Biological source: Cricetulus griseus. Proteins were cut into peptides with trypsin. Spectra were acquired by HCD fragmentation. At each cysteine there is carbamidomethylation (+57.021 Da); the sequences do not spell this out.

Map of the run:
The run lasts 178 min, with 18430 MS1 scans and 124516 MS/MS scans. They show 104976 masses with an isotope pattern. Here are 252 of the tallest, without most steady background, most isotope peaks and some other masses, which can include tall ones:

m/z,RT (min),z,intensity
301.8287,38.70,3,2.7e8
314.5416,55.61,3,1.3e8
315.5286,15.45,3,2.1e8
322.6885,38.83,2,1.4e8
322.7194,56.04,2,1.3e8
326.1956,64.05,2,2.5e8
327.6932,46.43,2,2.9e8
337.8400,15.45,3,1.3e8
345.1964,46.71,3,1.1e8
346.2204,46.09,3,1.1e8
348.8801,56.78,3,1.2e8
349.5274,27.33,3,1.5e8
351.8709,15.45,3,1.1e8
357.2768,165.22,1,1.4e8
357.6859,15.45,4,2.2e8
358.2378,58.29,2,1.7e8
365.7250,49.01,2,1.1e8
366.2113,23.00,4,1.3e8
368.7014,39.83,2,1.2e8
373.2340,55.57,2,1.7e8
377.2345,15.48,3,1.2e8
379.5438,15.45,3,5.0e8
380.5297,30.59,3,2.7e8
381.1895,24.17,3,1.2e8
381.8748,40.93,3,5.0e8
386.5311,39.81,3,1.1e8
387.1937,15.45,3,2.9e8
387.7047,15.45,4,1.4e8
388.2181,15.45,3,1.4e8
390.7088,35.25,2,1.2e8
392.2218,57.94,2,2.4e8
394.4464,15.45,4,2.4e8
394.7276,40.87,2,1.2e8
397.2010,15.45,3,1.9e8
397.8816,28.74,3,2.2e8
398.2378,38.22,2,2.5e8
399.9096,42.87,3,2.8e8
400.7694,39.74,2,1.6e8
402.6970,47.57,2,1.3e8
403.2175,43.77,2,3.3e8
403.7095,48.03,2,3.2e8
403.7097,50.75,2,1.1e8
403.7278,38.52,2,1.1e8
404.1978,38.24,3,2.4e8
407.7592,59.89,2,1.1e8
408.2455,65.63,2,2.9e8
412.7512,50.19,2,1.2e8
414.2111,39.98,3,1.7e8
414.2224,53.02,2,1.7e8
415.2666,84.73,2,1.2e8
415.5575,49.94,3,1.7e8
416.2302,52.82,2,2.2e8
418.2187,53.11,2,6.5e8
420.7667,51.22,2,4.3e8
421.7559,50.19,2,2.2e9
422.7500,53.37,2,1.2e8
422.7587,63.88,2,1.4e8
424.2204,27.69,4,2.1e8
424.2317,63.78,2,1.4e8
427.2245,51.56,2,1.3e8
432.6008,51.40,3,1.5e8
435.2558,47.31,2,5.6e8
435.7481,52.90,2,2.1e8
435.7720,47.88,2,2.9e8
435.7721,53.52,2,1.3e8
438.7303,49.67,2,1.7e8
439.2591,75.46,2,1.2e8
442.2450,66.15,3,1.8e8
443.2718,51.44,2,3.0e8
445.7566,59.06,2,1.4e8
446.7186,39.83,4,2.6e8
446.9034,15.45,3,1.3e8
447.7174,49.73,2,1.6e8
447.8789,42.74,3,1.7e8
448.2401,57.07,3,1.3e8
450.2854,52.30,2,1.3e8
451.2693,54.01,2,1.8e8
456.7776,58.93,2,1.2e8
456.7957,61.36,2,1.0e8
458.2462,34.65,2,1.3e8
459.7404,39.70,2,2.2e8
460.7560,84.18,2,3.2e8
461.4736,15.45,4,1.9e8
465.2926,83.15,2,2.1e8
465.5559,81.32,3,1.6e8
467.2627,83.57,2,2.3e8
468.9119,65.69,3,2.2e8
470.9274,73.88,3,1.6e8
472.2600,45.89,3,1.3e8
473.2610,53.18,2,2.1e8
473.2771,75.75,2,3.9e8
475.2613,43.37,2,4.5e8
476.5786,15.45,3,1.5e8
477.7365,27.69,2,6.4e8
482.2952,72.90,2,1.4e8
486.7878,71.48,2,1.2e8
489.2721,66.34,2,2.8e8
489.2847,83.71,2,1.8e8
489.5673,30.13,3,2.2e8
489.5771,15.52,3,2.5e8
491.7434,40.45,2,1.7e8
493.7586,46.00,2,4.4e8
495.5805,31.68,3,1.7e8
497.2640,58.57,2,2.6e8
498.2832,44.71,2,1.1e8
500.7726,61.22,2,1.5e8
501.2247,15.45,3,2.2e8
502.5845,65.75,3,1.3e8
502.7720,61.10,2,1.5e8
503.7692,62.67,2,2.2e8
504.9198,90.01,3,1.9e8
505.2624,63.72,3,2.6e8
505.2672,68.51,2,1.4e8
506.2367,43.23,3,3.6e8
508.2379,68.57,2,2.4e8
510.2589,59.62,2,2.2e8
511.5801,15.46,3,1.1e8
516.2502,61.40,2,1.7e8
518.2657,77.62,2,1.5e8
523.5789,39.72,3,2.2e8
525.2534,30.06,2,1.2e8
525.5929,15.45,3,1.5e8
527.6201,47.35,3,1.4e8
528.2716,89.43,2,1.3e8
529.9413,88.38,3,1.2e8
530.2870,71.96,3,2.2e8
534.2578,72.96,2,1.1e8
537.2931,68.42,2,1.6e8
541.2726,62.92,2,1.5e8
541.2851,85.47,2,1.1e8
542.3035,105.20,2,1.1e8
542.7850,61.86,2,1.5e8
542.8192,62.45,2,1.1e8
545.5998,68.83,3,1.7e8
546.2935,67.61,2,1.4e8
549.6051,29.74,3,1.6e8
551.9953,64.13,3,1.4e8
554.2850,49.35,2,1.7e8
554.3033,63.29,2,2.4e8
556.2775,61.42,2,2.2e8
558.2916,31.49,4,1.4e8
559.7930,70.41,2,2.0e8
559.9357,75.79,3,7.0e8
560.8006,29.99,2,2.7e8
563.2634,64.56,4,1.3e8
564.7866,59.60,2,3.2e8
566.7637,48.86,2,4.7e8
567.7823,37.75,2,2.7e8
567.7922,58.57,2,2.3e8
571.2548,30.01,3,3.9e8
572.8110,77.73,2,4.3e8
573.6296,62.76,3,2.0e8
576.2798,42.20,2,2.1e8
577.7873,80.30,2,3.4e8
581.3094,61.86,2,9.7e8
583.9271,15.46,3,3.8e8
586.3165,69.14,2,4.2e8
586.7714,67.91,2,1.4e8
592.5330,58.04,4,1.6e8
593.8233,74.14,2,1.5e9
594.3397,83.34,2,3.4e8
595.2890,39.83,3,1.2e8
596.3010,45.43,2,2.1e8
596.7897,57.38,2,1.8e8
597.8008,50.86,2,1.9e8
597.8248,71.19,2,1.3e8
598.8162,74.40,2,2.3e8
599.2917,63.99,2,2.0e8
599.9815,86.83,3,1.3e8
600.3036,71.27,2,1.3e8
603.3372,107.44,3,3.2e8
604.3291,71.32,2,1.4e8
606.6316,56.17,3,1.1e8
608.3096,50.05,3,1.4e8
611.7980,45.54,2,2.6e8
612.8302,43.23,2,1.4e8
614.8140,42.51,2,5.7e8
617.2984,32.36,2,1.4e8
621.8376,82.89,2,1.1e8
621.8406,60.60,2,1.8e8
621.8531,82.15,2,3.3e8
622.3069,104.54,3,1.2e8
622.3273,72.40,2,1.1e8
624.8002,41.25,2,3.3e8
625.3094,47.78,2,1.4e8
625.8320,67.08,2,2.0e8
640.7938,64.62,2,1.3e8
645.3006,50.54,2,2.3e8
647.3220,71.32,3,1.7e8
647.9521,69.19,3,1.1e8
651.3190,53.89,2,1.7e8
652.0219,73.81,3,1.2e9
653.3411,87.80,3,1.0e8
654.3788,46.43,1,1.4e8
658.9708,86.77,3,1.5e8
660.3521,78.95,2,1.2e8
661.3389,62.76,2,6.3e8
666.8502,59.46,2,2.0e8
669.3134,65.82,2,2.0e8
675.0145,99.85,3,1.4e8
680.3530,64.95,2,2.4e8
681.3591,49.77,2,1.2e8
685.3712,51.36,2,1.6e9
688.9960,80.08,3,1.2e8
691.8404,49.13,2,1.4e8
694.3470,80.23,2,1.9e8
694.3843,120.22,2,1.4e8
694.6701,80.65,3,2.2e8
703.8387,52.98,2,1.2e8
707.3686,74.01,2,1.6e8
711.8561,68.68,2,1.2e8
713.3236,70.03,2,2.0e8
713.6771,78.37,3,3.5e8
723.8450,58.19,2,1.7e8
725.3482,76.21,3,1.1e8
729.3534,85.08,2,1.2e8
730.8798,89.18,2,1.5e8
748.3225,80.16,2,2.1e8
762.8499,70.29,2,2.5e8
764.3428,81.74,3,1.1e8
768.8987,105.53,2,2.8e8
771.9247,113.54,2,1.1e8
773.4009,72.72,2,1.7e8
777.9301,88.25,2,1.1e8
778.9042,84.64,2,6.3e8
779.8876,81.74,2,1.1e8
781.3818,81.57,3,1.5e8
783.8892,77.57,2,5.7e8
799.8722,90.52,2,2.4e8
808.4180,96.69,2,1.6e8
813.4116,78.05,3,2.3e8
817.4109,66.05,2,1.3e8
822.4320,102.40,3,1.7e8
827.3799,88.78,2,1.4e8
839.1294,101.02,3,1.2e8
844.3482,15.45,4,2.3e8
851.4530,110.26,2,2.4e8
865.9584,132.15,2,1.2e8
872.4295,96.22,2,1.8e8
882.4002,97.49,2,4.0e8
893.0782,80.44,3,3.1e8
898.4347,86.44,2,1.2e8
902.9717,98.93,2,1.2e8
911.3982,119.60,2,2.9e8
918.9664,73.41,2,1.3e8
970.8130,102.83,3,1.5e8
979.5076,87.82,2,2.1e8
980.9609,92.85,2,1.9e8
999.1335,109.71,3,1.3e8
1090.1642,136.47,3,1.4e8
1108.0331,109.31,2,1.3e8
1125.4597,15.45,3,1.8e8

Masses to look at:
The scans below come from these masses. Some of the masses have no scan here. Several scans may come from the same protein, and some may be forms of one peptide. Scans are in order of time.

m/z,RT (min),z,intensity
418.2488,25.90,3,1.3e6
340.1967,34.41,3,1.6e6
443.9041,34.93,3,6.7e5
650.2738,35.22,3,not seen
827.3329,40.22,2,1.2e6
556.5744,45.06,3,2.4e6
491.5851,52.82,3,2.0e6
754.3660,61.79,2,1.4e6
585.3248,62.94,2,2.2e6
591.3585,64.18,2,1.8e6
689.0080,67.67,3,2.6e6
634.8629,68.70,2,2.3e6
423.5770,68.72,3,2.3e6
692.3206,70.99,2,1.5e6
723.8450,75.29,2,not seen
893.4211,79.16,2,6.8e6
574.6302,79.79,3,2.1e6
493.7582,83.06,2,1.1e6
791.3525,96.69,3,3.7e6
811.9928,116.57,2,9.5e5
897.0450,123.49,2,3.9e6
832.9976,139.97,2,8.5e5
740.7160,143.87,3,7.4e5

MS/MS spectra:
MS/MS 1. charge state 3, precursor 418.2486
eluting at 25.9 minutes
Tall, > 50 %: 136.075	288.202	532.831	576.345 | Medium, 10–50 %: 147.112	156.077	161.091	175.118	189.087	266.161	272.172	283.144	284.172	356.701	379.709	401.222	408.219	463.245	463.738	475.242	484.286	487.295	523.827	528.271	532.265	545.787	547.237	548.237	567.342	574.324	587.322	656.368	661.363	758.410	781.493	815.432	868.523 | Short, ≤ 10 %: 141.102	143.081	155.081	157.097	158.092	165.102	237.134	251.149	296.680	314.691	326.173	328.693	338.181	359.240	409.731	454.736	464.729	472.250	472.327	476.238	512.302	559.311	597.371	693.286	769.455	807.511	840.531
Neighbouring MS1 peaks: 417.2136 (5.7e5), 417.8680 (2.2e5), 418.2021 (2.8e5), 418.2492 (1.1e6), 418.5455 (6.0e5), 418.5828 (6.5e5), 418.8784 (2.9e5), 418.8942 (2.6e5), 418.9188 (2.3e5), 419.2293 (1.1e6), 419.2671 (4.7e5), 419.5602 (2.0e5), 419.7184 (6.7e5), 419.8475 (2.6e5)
Interpreted peaks: 147.112 -> y1 +K | 284.172 -> y2 +H | 484.286 -> y4 +TV | 597.371 -> y5 +I | 807.511 -> y7 +PI | 532.831 -> y9(2+) +TR | 576.345 -> y10(2+) +S | 189.087 -> b2 +TS | 656.368 -> b6 | 328.693 -> b6(2+) | 769.455 -> b7 +I | 266.161 -> y2-18 | 523.827 -> y9-18(2+) | 567.342 -> y10-18(2+) | 161.091 -> a2 | 338.181 -> TVH internal
Potential peptides: {"TSTRPIITVHK": "99%"}
From: Host cell factor 1 (H671_xg20129, A0A061HY31)

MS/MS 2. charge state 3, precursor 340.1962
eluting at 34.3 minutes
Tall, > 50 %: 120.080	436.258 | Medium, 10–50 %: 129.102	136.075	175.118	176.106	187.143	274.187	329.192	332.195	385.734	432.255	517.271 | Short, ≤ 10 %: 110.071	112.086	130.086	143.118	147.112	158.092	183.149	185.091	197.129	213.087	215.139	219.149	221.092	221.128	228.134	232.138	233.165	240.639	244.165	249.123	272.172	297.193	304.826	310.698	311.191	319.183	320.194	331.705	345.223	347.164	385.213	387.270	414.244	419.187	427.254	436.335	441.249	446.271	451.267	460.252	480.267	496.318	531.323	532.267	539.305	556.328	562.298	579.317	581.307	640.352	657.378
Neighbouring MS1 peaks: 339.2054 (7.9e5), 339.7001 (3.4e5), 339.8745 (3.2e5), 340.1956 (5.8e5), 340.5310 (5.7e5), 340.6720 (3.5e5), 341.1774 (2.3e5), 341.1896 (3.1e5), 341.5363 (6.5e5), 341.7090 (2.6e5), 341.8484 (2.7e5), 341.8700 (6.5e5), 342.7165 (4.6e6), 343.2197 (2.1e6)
Interpreted peaks: 175.118 -> y1 +R | 272.172 -> y2 +P | 556.328 -> y4 +QR | 657.378 -> y5 +T | 329.192 -> y5(2+) | 385.734 -> y6(2+) +I | 436.258 -> y7(2+) +T | 249.123 -> b2 +FT | 158.092 -> y1-17 | 539.305 -> y4-17 | 640.352 -> y5-17 | 427.254 -> y7-18(2+) | 221.128 -> a2 | 187.143 -> TI-28 internal | 197.129 -> TI-18 internal | 215.139 -> TI internal | 112.086 -> immonium R-17 | 120.080 -> immonium F
Potential peptides: {"FTITQRPR": "99%"}
From: Basement membrane-specific heparan sulfate proteoglycan core protein (Hspg2, A0A8C2N3A8)

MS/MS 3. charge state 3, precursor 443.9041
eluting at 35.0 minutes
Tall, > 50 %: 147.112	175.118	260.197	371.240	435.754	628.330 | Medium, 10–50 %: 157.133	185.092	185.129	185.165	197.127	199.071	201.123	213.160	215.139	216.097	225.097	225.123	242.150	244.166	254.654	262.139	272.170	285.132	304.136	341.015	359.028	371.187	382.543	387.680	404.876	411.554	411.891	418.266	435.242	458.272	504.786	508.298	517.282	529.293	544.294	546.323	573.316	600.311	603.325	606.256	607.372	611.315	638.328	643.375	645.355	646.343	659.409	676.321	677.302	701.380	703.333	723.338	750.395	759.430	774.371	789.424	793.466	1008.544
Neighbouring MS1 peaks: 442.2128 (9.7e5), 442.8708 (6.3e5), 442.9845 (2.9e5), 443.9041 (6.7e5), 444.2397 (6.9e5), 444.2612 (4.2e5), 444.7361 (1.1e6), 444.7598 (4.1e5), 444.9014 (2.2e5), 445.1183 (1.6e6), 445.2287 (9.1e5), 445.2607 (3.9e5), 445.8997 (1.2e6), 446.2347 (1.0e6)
Interpreted peaks: 175.118 -> y1 +R | 371.240 -> y3 +PV | 508.298 -> y4 +H | 254.654 -> y4(2+) | 607.372 -> y5 +V | 793.466 -> y7 +SV | 1008.544 -> y9 +SQ | 504.786 -> y9(2+) | 573.316 -> y10(2+) +H | 382.543 -> y10(3+) | 411.554 -> y11(3+) +S | 185.092 -> b2 +PS | 723.338 -> b7 | 304.136 -> b3-18 | 606.256 -> b6-18 | 411.891 -> y11(3+) iso1
Potential peptides: {"PSHSQSVVHPVR": "99%"}
From: Basement membrane-specific heparan sulfate proteoglycan core protein (Hspg2, A0A8C2N3A8)

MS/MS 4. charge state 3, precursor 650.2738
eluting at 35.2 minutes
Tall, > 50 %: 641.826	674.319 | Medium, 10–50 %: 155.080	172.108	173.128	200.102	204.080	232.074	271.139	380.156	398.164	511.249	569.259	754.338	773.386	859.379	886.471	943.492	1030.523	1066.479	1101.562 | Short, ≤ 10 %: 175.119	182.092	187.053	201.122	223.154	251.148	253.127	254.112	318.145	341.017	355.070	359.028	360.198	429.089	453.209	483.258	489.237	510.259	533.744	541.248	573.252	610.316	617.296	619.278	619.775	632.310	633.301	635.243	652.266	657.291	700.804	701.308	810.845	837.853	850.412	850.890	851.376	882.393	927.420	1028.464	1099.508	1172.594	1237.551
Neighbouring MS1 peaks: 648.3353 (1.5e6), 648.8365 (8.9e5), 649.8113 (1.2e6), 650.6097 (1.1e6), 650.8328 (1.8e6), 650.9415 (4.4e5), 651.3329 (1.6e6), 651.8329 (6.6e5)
Interpreted peaks: 175.119 -> y1 +R | 569.259 -> y4 +PCH | 754.338 -> y6 +GQ | 882.393 -> y7 +Q | 1066.479 -> y9 +PS | 533.744 -> y9(2+) | 1237.551 -> y11 +GN | 619.278 -> y11(2+) | 700.804 -> y12(2+) +Y | 810.845 -> y14(2+) +GY | 859.379 -> y15(2+) +P | 573.252 -> y15(3+) | 232.074 -> b2 +CA | 204.080 -> a2 | 318.145 -> PGY internal | 652.266 -> PGYYGN internal | 619.775 -> y11(2+) iso1 | 701.308 -> y12(2+) iso1
Potential peptides: {"CAPGYYGNPSQGQPCHR": "99%"}
From: Basement membrane-specific heparan sulfate proteoglycan core protein (Hspg2, A0A8C2N3A8)
Probable co-eluting peptide: QAASGLVGQENAR, 2+, precursor 650.83. Ions: 200.102 -> b2 | 271.139 -> b3 | 360.198 -> y3 | 489.237 -> y4 | 617.296 -> y5 | 674.319 -> y6 | 773.386 -> y7 | 886.471 -> y8 | 943.492 -> y9 | 1030.523 -> y10 | 1101.562 -> y11 | 1172.594 -> y12

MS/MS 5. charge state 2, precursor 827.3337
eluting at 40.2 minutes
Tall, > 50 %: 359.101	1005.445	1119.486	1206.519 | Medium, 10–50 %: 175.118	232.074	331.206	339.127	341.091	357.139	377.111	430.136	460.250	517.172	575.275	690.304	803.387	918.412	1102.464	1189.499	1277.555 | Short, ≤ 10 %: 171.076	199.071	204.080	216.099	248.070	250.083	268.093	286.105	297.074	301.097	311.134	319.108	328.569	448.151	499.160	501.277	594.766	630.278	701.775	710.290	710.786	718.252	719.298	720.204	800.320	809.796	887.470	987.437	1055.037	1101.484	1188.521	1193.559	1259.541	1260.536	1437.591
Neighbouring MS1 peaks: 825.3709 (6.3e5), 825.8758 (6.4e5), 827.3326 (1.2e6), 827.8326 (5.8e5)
Interpreted peaks: 175.118 -> y1 +R | 331.206 -> y3 +GV | 460.250 -> y4 +E | 575.275 -> y5 +D | 690.304 -> y6 +D | 803.387 -> y7 +L | 918.412 -> y8 +D | 1005.445 -> y9 +S | 1119.486 -> y10 +N | 1206.519 -> y11 +S | 1277.555 -> y12 +A | 1437.591 -> y13 +C | 719.298 -> y13(2+) | 377.111 -> b3 +ESC | 448.151 -> b4 +A | 987.437 -> y9-18 | 1101.484 -> y10-18 | 1102.464 -> y10-17 | 1189.499 -> y11-17 | 1259.541 -> y12-18 | 1260.536 -> y12-17 | 630.278 -> y12-18(2+) | 710.290 -> y13-18(2+) | 710.786 -> y13-17(2+) | 199.071 -> b2-18 | 359.101 -> b3-18 | 430.136 -> b4-18 | 517.172 -> b5-18 | 204.080 -> CA-28 internal | 232.074 -> CA internal | 248.070 -> SC internal | 301.097 -> SCA-18 internal | 319.108 -> SCA internal
Potential peptides: {"ESCASNSDLDDEGVR": "99%"}
From: Leucine carboxyl methyltransferase 1 (Lcmt1, G3II57)

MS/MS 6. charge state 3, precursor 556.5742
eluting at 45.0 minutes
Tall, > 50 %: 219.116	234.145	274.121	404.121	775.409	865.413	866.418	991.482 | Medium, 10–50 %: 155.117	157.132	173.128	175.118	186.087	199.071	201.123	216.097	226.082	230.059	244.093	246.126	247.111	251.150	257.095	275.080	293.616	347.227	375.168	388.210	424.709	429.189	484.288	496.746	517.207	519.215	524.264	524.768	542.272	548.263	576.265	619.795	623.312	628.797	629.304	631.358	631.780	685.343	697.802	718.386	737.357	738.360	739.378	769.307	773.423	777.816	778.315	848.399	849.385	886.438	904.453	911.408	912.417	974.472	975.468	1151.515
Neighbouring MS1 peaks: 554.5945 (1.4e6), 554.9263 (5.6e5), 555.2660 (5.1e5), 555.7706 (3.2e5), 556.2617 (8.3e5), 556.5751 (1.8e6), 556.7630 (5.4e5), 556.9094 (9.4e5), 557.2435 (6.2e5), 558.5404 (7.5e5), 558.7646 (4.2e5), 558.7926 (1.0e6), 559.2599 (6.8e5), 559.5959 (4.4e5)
Interpreted peaks: 234.145 -> y2 +SK | 347.227 -> y3 +L | 484.288 -> y4 +H | 631.358 -> y5 +F | 718.386 -> y6 +S | 775.409 -> y7 +G | 388.210 -> y7(2+) | 904.453 -> y8 +E | 991.482 -> y9 +S | 1151.515 -> y10 +C | 576.265 -> y10(2+) | 697.802 -> y12(2+) +NE | 777.816 -> y13(2+) +C | 274.121 -> b2 +LC | 517.207 -> b4 +NE | 886.438 -> y8-18 | 631.780 -> y11-18(2+) | 769.307 -> y13-17(2+) | 246.126 -> a2 | 404.121 -> CNE internal | 429.189 -> GSFH internal | 778.315 -> y13(2+) iso1
Potential peptides: {"LCNECSEGSFHLSK": "99%"}
From: Basement membrane-specific heparan sulfate proteoglycan core protein (Hspg2, A0A8C2N3A8)
Probable co-eluting peptide: M(ox)VQNSDFVR, 2+, precursor 556.26. Ions: 175.118 -> y1 | 247.111 -> b2 | 375.168 -> b3 | 623.312 -> y5 | 737.357 -> y6 | 865.413 -> y7

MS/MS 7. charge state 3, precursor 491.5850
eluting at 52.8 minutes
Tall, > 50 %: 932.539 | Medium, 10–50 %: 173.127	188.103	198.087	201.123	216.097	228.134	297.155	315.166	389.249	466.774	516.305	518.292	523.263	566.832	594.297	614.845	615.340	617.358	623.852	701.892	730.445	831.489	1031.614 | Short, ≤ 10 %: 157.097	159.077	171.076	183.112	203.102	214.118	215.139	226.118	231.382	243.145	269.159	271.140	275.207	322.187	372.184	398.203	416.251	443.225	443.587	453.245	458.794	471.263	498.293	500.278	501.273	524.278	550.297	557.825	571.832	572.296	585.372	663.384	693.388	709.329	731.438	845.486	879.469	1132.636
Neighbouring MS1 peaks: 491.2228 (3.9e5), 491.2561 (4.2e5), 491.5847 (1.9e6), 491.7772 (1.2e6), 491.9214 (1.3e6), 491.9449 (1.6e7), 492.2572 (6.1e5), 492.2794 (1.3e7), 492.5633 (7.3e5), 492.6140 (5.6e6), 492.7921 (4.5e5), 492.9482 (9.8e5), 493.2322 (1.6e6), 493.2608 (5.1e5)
Interpreted peaks: 523.263 -> y4 | 594.297 -> y5 +A | 709.329 -> y6 +D | 322.187 -> b3 +IAH | 550.297 -> b5 +VE | 663.384 -> b6 +L | 879.469 -> b8 +TD
Potential peptides: {"IAHVELTDAGQYR": "90%"}
From: Basement membrane-specific heparan sulfate proteoglycan core protein (Hspg2, A0A8C2N3A8)
Probable co-eluting peptide: AGVNTVTTLVENKK, 3+, precursor 491.95. Ions: 228.134 -> b3 | 275.207 -> y2 | 389.249 -> y3 | 443.225 -> b5 | 518.292 -> y4 | 617.358 -> y5 | 730.445 -> y6 | 932.539 -> y8 | 1031.614 -> y9

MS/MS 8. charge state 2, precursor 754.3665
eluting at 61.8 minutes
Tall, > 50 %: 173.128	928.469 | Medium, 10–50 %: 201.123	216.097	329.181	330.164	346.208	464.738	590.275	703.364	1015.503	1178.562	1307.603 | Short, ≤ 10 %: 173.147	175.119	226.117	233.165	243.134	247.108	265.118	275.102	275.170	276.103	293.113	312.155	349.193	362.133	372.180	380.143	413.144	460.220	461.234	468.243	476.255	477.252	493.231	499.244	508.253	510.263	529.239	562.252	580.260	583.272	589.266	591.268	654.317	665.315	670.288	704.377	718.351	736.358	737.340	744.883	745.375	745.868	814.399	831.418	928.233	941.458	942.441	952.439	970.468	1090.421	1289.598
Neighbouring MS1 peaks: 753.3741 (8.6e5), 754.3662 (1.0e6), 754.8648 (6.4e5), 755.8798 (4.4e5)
Interpreted peaks: 275.170 -> y3 +GAK | 346.208 -> y4 +A | 461.234 -> y5 +D | 590.275 -> y6 +E | 703.364 -> y7 +L | 831.418 -> y8 +Q | 928.469 -> y9 +P | 464.738 -> y9(2+) | 1015.503 -> y10 +S | 508.253 -> y10(2+) | 1178.562 -> y11 +Y | 1307.603 -> y12 +E | 201.123 -> b2 +SI | 330.164 -> b3 +E | 493.231 -> b4 +Y | 580.260 -> b5 +S | 329.181 -> y4-17 | 814.399 -> y8-17 | 499.244 -> y10-18(2+) | 1289.598 -> y12-18 | 312.155 -> b3-18 | 562.252 -> b5-18 | 173.128 -> a2 | 226.117 -> PQ internal | 243.134 -> IE internal | 265.118 -> EY-28 internal | 275.102 -> EY-18 internal | 293.113 -> EY internal | 362.133 -> EYS-18 internal | 380.143 -> EYS internal | 468.243 -> PQLE internal | 583.272 -> PQLED internal
Potential peptides: {"SIEYSPQLEDAGAK": "99%"}
From: Basement membrane-specific heparan sulfate proteoglycan core protein (Hspg2, A0A8C2N3A8)

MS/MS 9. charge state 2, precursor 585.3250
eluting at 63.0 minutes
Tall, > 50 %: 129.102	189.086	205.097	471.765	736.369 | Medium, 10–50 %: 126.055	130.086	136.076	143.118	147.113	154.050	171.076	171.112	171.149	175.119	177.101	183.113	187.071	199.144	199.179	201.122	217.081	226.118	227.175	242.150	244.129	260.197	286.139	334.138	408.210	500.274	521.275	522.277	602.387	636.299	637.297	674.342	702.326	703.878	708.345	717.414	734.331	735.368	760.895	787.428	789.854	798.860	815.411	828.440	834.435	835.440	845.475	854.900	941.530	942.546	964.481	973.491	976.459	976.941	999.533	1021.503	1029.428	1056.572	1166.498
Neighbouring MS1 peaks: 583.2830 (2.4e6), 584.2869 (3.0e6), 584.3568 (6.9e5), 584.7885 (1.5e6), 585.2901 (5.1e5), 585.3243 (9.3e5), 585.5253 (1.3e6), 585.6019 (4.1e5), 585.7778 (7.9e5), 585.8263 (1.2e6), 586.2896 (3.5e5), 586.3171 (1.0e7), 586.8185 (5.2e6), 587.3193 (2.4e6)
Interpreted peaks: 147.113 -> y1 +K | 260.197 -> y2 +L | 602.387 -> y5 +TLQ | 717.414 -> y6 +D | 845.475 -> y7 +Q | 471.765 -> y8(2+) +P | 500.274 -> y9(2+) +G | 1056.572 -> y10 +G | 171.112 -> b2 +LG | 129.102 -> y1-18 | 130.086 -> y1-17 | 828.440 -> y7-17 | 143.118 -> a2
Potential peptides: {"LGGPQDTLQLK": "99%"}
From: Peroxisomal 2,4-dienoyl-CoA reductase [(3E)-enoyl-CoA-producing] (Decr2, A0A9J7KBN5)

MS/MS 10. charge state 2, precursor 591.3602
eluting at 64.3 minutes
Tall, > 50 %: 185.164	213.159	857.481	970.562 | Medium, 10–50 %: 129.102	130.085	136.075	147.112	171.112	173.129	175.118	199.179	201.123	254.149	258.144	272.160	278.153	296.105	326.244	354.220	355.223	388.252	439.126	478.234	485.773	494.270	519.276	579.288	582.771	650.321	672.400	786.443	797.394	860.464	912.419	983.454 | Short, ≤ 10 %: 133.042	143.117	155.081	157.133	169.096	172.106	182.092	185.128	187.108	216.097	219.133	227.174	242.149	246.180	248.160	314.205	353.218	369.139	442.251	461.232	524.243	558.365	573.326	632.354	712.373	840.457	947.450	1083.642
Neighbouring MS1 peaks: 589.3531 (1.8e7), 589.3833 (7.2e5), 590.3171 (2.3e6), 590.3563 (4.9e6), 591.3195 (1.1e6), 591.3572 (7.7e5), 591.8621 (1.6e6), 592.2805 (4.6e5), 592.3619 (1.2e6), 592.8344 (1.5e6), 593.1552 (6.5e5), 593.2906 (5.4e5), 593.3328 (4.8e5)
Interpreted peaks: nothing assigned
Potential peptides: unknown

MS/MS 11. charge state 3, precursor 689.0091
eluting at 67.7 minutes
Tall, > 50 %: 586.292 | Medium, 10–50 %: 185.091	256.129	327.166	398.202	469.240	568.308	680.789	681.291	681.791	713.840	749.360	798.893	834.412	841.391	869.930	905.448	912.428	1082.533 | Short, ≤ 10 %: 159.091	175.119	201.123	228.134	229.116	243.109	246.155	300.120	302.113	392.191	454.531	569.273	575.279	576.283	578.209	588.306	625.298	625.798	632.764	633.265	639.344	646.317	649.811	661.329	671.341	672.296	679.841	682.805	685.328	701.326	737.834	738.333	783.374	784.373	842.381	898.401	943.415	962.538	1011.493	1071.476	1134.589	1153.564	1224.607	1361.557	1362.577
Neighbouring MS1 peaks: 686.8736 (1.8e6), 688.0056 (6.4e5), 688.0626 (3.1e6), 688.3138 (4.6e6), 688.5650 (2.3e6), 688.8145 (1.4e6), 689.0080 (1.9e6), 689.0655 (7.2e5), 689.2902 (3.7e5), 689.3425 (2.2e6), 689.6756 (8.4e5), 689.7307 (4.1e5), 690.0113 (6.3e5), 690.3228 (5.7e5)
Interpreted peaks: nothing assigned
Potential peptides: no confident match

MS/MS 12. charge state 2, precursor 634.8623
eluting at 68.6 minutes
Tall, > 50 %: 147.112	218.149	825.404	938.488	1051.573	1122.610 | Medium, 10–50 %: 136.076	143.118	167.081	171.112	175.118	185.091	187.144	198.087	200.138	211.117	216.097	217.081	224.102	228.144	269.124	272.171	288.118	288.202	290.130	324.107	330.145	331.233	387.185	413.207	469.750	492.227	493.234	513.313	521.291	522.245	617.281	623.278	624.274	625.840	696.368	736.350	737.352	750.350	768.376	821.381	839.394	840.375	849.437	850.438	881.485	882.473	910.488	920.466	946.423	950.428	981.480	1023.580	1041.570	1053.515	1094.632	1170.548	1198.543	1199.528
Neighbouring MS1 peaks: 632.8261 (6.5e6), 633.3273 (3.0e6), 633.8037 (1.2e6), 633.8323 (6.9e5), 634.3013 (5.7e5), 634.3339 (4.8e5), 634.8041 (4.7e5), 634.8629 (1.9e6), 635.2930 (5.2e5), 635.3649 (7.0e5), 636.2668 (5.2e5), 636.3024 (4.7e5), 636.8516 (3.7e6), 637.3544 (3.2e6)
Interpreted peaks: 147.112 -> y1 +K | 218.149 -> y2 +A | 331.233 -> y3 +L | 1041.570 -> y9 | 521.291 -> y9(2+) | 228.144 -> b2 +AR | 696.368 -> b6 | 825.404 -> b7 +E | 413.207 -> b7(2+) | 938.488 -> b8 +L | 469.750 -> b8(2+) | 1051.573 -> b9 +L | 1122.610 -> b10 +A | 200.138 -> y2-18 | 1023.580 -> y9-18 | 211.117 -> b2-17 | 910.488 -> a8
Potential peptides: {"ARPELEELLAK": "99%"}
From: Large ribosomal subunit protein mL48 (Mrpl48, G3I9W5)

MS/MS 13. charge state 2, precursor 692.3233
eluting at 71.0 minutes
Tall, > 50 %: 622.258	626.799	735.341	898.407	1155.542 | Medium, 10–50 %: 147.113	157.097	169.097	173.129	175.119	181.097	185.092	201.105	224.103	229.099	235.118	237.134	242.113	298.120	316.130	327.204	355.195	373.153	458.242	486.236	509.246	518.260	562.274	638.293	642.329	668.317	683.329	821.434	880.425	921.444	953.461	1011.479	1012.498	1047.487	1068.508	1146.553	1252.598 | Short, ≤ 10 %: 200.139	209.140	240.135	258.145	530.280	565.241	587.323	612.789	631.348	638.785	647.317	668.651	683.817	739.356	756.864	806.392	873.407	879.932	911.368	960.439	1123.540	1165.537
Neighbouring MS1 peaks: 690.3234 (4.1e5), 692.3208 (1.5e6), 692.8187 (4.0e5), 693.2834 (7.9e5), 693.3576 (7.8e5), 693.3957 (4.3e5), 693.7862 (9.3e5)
Interpreted peaks: 175.119 -> y1 +R | 565.241 -> y4 +TCE | 622.258 -> y5 +G | 735.341 -> y6 +L | 898.407 -> y7 +Y | 1011.479 -> y8 +L | 1068.508 -> y9 +G | 1155.542 -> y10 +S | 1252.598 -> y11 +P | 626.799 -> y11(2+) | 229.099 -> b2 +MP | 316.130 -> b3 +S | 373.153 -> b4 +G | 486.236 -> b5 +L | 298.120 -> b3-18 | 201.105 -> a2 | 458.242 -> a5 | 157.097 -> PS-28 internal | 185.092 -> PS internal | 224.103 -> PSG-18 internal | 240.135 -> SGL-18 internal | 242.113 -> PSG internal | 258.145 -> SGL internal | 355.195 -> PSGL internal | 518.260 -> PSGLY internal
Potential peptides: {"MPSGLYLGTCER": "99%"}
From: Basement membrane-specific heparan sulfate proteoglycan core protein (Hspg2, A0A8C2N3A8)

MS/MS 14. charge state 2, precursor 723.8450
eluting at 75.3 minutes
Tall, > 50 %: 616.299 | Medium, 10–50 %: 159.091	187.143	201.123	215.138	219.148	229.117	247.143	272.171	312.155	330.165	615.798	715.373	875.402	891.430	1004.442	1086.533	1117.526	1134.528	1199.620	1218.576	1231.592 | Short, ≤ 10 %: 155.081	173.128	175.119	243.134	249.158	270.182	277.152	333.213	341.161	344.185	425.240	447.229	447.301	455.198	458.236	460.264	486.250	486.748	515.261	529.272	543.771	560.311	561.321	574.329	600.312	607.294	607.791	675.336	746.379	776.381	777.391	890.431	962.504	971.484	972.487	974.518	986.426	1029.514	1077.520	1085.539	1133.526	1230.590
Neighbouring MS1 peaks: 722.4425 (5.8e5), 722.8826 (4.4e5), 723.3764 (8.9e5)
Interpreted peaks: 175.119 -> y1 +R | 272.171 -> y2 +P | 458.236 -> y4 +GE | 529.272 -> y5 +A | 616.299 -> y6 +S | 715.373 -> y7 +V | 875.402 -> y8 +C | 1004.442 -> y9 +E | 1117.526 -> y10 +L | 1218.576 -> y11 +T | 229.117 -> b2 +DI | 330.165 -> b3 +T | 986.426 -> y9-18 | 312.155 -> b3-18 | 425.240 -> b4-18 | 201.123 -> a2 | 243.134 -> LE internal
Potential peptides: {"DITLECVSAGEPR": "99%"}
From: Basement membrane-specific heparan sulfate proteoglycan core protein (Hspg2, A0A8C2N3A8)
Probable co-eluting peptide: TLPGWNTDISNAR, 2+, precursor 722.86. Ions: 215.138 -> b2 | 447.229 -> y4 | 560.311 -> y5 | 675.336 -> y6 | 890.431 -> y8 | 1133.526 -> y10 | 1230.590 -> y11

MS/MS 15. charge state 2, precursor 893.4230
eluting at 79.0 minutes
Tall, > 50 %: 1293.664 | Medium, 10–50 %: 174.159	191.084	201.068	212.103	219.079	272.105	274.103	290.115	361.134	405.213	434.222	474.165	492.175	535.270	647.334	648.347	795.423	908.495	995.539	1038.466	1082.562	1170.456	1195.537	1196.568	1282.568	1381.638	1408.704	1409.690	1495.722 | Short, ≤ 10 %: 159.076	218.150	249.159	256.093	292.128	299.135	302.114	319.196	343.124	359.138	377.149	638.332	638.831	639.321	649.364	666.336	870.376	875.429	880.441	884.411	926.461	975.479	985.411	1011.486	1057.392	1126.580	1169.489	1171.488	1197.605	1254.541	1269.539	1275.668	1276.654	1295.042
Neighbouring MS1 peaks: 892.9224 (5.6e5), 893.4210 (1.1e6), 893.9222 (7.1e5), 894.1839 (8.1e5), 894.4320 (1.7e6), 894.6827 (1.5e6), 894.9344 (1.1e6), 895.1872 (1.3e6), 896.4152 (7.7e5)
Interpreted peaks: 434.222 -> y3 +VCR | 870.376 -> y7 | 985.411 -> y8 +D | 1195.537 -> y10 +PI | 1282.568 -> y11 +S | 1381.638 -> y12 +V | 405.213 -> b3 +LYQ | 249.159 -> a2 | 884.411 -> p-18(2+)
Potential peptides: {"LYQVSPIDSGEYVCR": "90%"}
From: Basement membrane-specific heparan sulfate proteoglycan core protein (Hspg2, A0A8C2N3A8)
Probable co-eluting peptide: MSASDPNSSIFLTDTAK, 2+, precursor 892.92. Ions: 218.150 -> y2 | 219.079 -> b2 | 290.115 -> b3 | 319.196 -> y3 | 377.149 -> b4 | 492.175 -> b5 | 535.270 -> y5 | 795.423 -> y7 | 995.539 -> y9 | 1293.664 -> y12 | 1495.722 -> y14

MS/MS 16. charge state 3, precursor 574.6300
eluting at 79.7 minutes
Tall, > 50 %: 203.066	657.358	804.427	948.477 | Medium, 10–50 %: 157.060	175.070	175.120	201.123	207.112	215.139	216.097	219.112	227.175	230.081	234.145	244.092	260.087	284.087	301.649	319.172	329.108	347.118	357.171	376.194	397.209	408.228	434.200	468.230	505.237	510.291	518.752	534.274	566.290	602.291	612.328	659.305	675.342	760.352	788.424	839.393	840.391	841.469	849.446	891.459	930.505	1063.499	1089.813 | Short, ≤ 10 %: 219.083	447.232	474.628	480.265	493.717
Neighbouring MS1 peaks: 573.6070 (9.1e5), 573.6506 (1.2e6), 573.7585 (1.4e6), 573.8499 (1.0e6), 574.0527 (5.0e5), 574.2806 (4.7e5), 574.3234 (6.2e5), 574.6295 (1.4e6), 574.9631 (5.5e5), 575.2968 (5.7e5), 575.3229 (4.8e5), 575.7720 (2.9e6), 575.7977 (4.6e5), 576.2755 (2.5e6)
Interpreted peaks: 175.120 -> y1 +R | 319.172 -> y3 +SG | 434.200 -> y4 +D | 505.237 -> y5 +A | 602.291 -> y6 +P | 301.649 -> y6(2+) | 659.305 -> y7 +G | 760.352 -> y8 +T | 804.427 -> y15(2+) | 244.092 -> b2 +NE | 357.171 -> b3 +L | 849.446 -> b7 | 216.097 -> a2 | 260.087 -> DSG internal
Potential peptides: {"NELLHLELTGPADSGR": "99%"}
From: Basement membrane-specific heparan sulfate proteoglycan core protein (Hspg2, A0A8C2N3A8)

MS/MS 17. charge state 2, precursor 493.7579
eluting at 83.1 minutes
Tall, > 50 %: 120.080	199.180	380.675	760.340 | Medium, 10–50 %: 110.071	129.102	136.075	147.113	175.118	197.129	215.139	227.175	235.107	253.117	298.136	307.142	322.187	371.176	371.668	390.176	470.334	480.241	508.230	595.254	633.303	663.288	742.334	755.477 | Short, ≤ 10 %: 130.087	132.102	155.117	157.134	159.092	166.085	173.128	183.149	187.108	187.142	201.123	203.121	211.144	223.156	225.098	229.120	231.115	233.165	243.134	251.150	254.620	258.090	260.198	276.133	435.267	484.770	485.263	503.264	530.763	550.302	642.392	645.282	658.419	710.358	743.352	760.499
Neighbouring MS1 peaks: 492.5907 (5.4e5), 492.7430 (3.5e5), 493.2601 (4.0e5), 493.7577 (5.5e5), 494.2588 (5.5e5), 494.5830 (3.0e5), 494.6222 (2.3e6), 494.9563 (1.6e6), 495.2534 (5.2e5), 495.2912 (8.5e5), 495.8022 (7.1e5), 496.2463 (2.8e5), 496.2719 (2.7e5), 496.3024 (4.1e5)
Interpreted peaks: 166.085 -> y1 +F | 253.117 -> y2 +S | 390.176 -> y3 +H | 503.264 -> y4 +L | 663.288 -> y5 +C | 760.340 -> y6 +P | 380.675 -> y6(2+) | 227.175 -> b2 +LL | 235.107 -> y2-18 | 645.282 -> y5-18 | 742.334 -> y6-18 | 371.668 -> y6-18(2+) | 199.180 -> a2 | 183.149 -> LP-28 internal | 211.144 -> LP internal | 223.156 -> LH-28 internal | 225.098 -> HS internal | 251.150 -> LH internal | 258.090 -> PC internal | 371.176 -> LPC internal | 508.230 -> PCLH internal | 110.071 -> immonium H | 120.080 -> immonium F
Potential peptides: {"LLPCLHSF": "99%"}
From: E3 ubiquitin-protein ligase TRIM33 (Trim33, A0A8C2M4I1)

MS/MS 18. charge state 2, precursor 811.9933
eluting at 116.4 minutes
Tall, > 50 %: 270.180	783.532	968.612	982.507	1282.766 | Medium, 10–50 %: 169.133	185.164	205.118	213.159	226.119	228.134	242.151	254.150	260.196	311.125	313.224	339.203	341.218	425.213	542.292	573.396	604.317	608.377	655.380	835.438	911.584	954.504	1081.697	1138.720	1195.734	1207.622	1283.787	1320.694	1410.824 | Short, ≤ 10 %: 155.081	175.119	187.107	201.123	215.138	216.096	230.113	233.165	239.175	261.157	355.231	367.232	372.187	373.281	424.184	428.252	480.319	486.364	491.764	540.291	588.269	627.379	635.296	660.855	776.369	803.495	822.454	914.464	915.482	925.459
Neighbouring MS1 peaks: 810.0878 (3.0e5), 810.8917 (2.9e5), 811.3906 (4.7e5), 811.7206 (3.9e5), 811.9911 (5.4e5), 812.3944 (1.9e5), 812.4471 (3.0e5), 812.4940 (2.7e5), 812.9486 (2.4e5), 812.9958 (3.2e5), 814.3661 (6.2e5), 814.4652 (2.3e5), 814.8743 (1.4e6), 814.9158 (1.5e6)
Interpreted peaks: 260.196 -> y2 +LK | 373.281 -> y3 +L | 486.364 -> y4 +L | 573.396 -> y5 +S | 783.532 -> y7 +PL | 911.584 -> y8 +Q | 968.612 -> y9 +G | 1081.697 -> y10 +I | 1138.720 -> y11 +G | 1195.734 -> y12 +G | 1282.766 -> y13 +S | 1410.824 -> y15 +GA | 213.159 -> b2 +VL | 270.180 -> b3 +G | 341.218 -> b4 +A | 428.252 -> b5 +S | 542.292 -> b7 +GG | 655.380 -> b8 +I | 822.454 -> b10-18 | 185.164 -> a2 | 313.224 -> a4 | 627.379 -> a8 | 201.123 -> LS internal | 216.096 -> GAS internal | 226.119 -> QP internal | 228.134 -> GGI internal | 242.151 -> LGA internal | 339.203 -> QPL internal
Potential peptides: {"VLGASGGIGQPLSLLLK": "99%"}
From: Malate dehydrogenase (Mdh2, A0A8C2MYN1)

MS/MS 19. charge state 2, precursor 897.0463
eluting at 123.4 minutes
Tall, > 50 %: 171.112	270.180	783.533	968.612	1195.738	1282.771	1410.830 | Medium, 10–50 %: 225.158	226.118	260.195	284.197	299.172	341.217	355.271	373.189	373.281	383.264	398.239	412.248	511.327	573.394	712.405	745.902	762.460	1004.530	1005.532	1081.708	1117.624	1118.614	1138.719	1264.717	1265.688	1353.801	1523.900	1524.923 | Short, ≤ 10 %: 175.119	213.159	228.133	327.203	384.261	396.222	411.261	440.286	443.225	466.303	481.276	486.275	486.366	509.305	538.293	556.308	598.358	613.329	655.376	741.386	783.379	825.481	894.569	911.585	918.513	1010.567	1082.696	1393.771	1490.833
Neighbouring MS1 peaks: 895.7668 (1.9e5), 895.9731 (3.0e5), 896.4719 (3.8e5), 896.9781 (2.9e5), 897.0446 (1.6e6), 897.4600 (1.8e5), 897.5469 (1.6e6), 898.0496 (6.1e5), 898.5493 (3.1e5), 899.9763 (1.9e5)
Against scan 18, this peptide measures about 170.11 Da heavier. Recurring here: that scan's y5, y7, y8, y9, y11, y12, y13 and y15. Moved by the same mass: scan 18's b2 to 383.264 (b4 here), b3 to 440.286 (b5 here), b4 to 511.327 (b6 here), b5 to 598.358 (b7 here), b7 to 712.405 (b9 here).
Interpreted peaks: 260.195 -> y2 +LK | 373.281 -> y3 +L | 486.366 -> y4 +L | 573.394 -> y5 +S | 783.533 -> y7 +PL | 911.585 -> y8 +Q | 968.612 -> y9 +G | 1138.719 -> y11 +GI | 1195.738 -> y12 +G | 1282.771 -> y13 +S | 1353.801 -> y14 +A | 1410.830 -> y15 +G | 1523.900 -> y16 +L | 762.460 -> y16(2+) | 171.112 -> b2 +VA | 270.180 -> b3 +V | 383.264 -> b4 +L | 440.286 -> b5 +G | 511.327 -> b6 +A | 598.358 -> b7 +S | 655.376 -> b8 +G | 712.405 -> b9 +G | 825.481 -> b10 +I | 1010.567 -> b12 +GQ | 355.271 -> y3-18 | 894.569 -> y8-17 | 213.159 -> VL internal | 226.118 -> QP internal | 228.133 -> GGI internal | 284.197 -> AVL internal | 299.172 -> IGQ internal | 341.217 -> AVLG internal | 396.222 -> IGQP internal | 411.261 -> PLSL internal
Potential peptides: {"VAVLGASGGIGQPLSLLLK": "99%"}
From: Malate dehydrogenase (Mdh2, A0A8C2MYN1)

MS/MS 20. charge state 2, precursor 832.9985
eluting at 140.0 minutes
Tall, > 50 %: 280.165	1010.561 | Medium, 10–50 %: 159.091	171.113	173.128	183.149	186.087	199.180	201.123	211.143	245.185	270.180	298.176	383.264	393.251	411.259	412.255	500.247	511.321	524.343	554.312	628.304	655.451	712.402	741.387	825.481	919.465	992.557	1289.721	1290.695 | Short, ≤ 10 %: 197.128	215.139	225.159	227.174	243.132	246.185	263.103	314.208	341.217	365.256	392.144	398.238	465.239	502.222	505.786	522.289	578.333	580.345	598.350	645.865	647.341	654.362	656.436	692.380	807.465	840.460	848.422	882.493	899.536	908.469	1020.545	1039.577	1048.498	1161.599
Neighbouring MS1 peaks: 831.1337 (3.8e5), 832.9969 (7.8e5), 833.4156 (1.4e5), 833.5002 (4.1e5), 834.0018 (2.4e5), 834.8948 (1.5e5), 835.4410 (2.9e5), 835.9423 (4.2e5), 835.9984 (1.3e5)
Against scan 19, the neutral mass is about 128.10 Da lighter. Recurring here: that scan's b2, b3, b4, b6, b7, b9, b10 and b12. Shifted by that mass: that scan's y3 to 245.185 (y2 here).
Interpreted peaks: 245.185 -> y2 +LL | 171.113 -> b2 +VA | 270.180 -> b3 +V | 383.264 -> b4 +L | 511.321 -> b6 +GA | 598.350 -> b7 +S | 712.402 -> b9 +GG | 825.481 -> b10 +I | 882.493 -> b11 +G | 1010.561 -> b12 +Q | 227.174 -> y2-18 | 365.256 -> b4-18 | 580.345 -> b7-18 | 807.465 -> b10-18 | 992.557 -> b12-18 | 1289.721 -> b15-18 | 1290.695 -> b15-17 | 173.128 -> LS-28 internal | 183.149 -> PL-28 internal | 186.087 -> GQ internal | 201.123 -> LS internal | 211.143 -> PL internal | 280.165 -> PLS-18 internal | 298.176 -> PLS internal | 314.208 -> LSL internal | 341.217 -> AVLG internal | 411.259 -> PLSL internal | 524.343 -> PLSLL internal
Potential peptides: {"VAVLGASGGIGQPLSLLL": "99%"}
From: Malate dehydrogenase (Mdh2, A0A8C2MYN1)

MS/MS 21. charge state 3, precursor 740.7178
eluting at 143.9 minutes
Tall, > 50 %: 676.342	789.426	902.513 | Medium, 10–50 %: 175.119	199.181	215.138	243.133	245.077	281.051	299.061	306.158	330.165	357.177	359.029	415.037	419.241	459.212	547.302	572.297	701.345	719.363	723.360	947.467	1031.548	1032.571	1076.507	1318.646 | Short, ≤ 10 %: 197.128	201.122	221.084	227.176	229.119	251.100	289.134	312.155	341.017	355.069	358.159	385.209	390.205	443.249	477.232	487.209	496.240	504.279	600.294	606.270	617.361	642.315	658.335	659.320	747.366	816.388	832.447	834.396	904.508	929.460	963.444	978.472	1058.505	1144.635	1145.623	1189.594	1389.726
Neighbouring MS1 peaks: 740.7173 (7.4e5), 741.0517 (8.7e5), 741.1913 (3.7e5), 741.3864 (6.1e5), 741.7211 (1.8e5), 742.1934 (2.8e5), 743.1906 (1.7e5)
Interpreted peaks: 175.119 -> y1 +R | 306.158 -> y2 +M | 419.241 -> y3 +L | 547.302 -> y4 +Q | 676.342 -> y5 +E | 789.426 -> y6 +L | 902.513 -> y7 +L | 1031.548 -> y8 +E | 1144.635 -> y9 +L | 243.133 -> b2 +IE | 330.165 -> b3 +S | 443.249 -> b4 +L | 572.297 -> b5 +E | 719.363 -> b6 +F | 832.447 -> b7 +L | 947.467 -> b8 +D | 1076.507 -> b9 +E | 1189.594 -> b10 +L | 1318.646 -> b11 +E | 289.134 -> y2-17 | 658.335 -> y5-18 | 659.320 -> y5-17 | 312.155 -> b3-18 | 701.345 -> b6-18 | 929.460 -> b8-18 | 1058.505 -> b9-18 | 215.138 -> a2 | 199.181 -> LL-28 internal | 201.122 -> SL internal | 227.176 -> LL internal | 229.119 -> LD internal | 245.077 -> DE internal | 358.159 -> LDE internal | 477.232 -> SLEF internal
Potential peptides: {"IESLEFLDELELLEQLMR": "99%"}
From: Leucine carboxyl methyltransferase 1 (Lcmt1, G3II57)

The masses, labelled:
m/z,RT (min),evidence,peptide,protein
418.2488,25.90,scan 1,TSTRPIITVHK,Host cell factor 1 (A0A061HY31)
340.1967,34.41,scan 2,FTITQRPR,Hspg2
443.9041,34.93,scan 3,PSHSQSVVHPVR,Hspg2
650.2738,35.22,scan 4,CAPGYYGNPSQGQPCHR,Hspg2
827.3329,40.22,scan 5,ESCASNSDLDDEGVR,Lcmt1
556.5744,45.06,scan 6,LCNECSEGSFHLSK,Hspg2
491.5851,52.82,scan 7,IAHVELTDAGQYR,Hspg2
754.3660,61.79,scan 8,SIEYSPQLEDAGAK,Hspg2
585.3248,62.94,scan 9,LGGPQDTLQLK,Decr2
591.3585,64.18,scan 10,unassigned,-
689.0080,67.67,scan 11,unassigned,-
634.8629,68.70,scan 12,ARPELEELLAK,Mrpl48
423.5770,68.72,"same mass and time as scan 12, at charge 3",ARPELEELLAK,Mrpl48
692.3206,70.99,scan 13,MPSGLYLGTCER,Hspg2
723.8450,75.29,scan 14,DITLECVSAGEPR,Hspg2
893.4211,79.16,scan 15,LYQVSPIDSGEYVCR,Hspg2
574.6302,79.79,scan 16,NELLHLELTGPADSGR,Hspg2
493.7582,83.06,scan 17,LLPCLHSF,Trim33
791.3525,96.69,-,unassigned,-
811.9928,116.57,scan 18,VLGASGGIGQPLSLLLK,Mdh2
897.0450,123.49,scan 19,VAVLGASGGIGQPLSLLLK,Mdh2
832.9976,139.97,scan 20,VAVLGASGGIGQPLSLLL,Mdh2
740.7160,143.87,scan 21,IESLEFLDELELLEQLMR,Lcmt1

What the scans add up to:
- Scans 2, 3, 4, 6, 7, 8, 13, 14, 15 and 16: 10 peptides of Basement membrane-specific heparan sulfate proteoglycan core protein (Hspg2, A0A8C2N3A8). These scans cover residues 93-106, 902-915, 1011-1018, 1147-1158, 1249-1265, 2394-2408, 2526-2537, 3128-3140, 3345-3360 and 3540-3552 of its 4388 residues.
- Scans 5 and 21: 2 peptides of Leucine carboxyl methyltransferase 1 (Lcmt1, G3II57). These scans cover residues 7-21 and 290-307 of its 328 residues.
- Scans 18, 19 and 20: 3 peptides of Malate dehydrogenase (Mdh2, A0A8C2MYN1). These scans cover residues 27-45 of its 338 residues.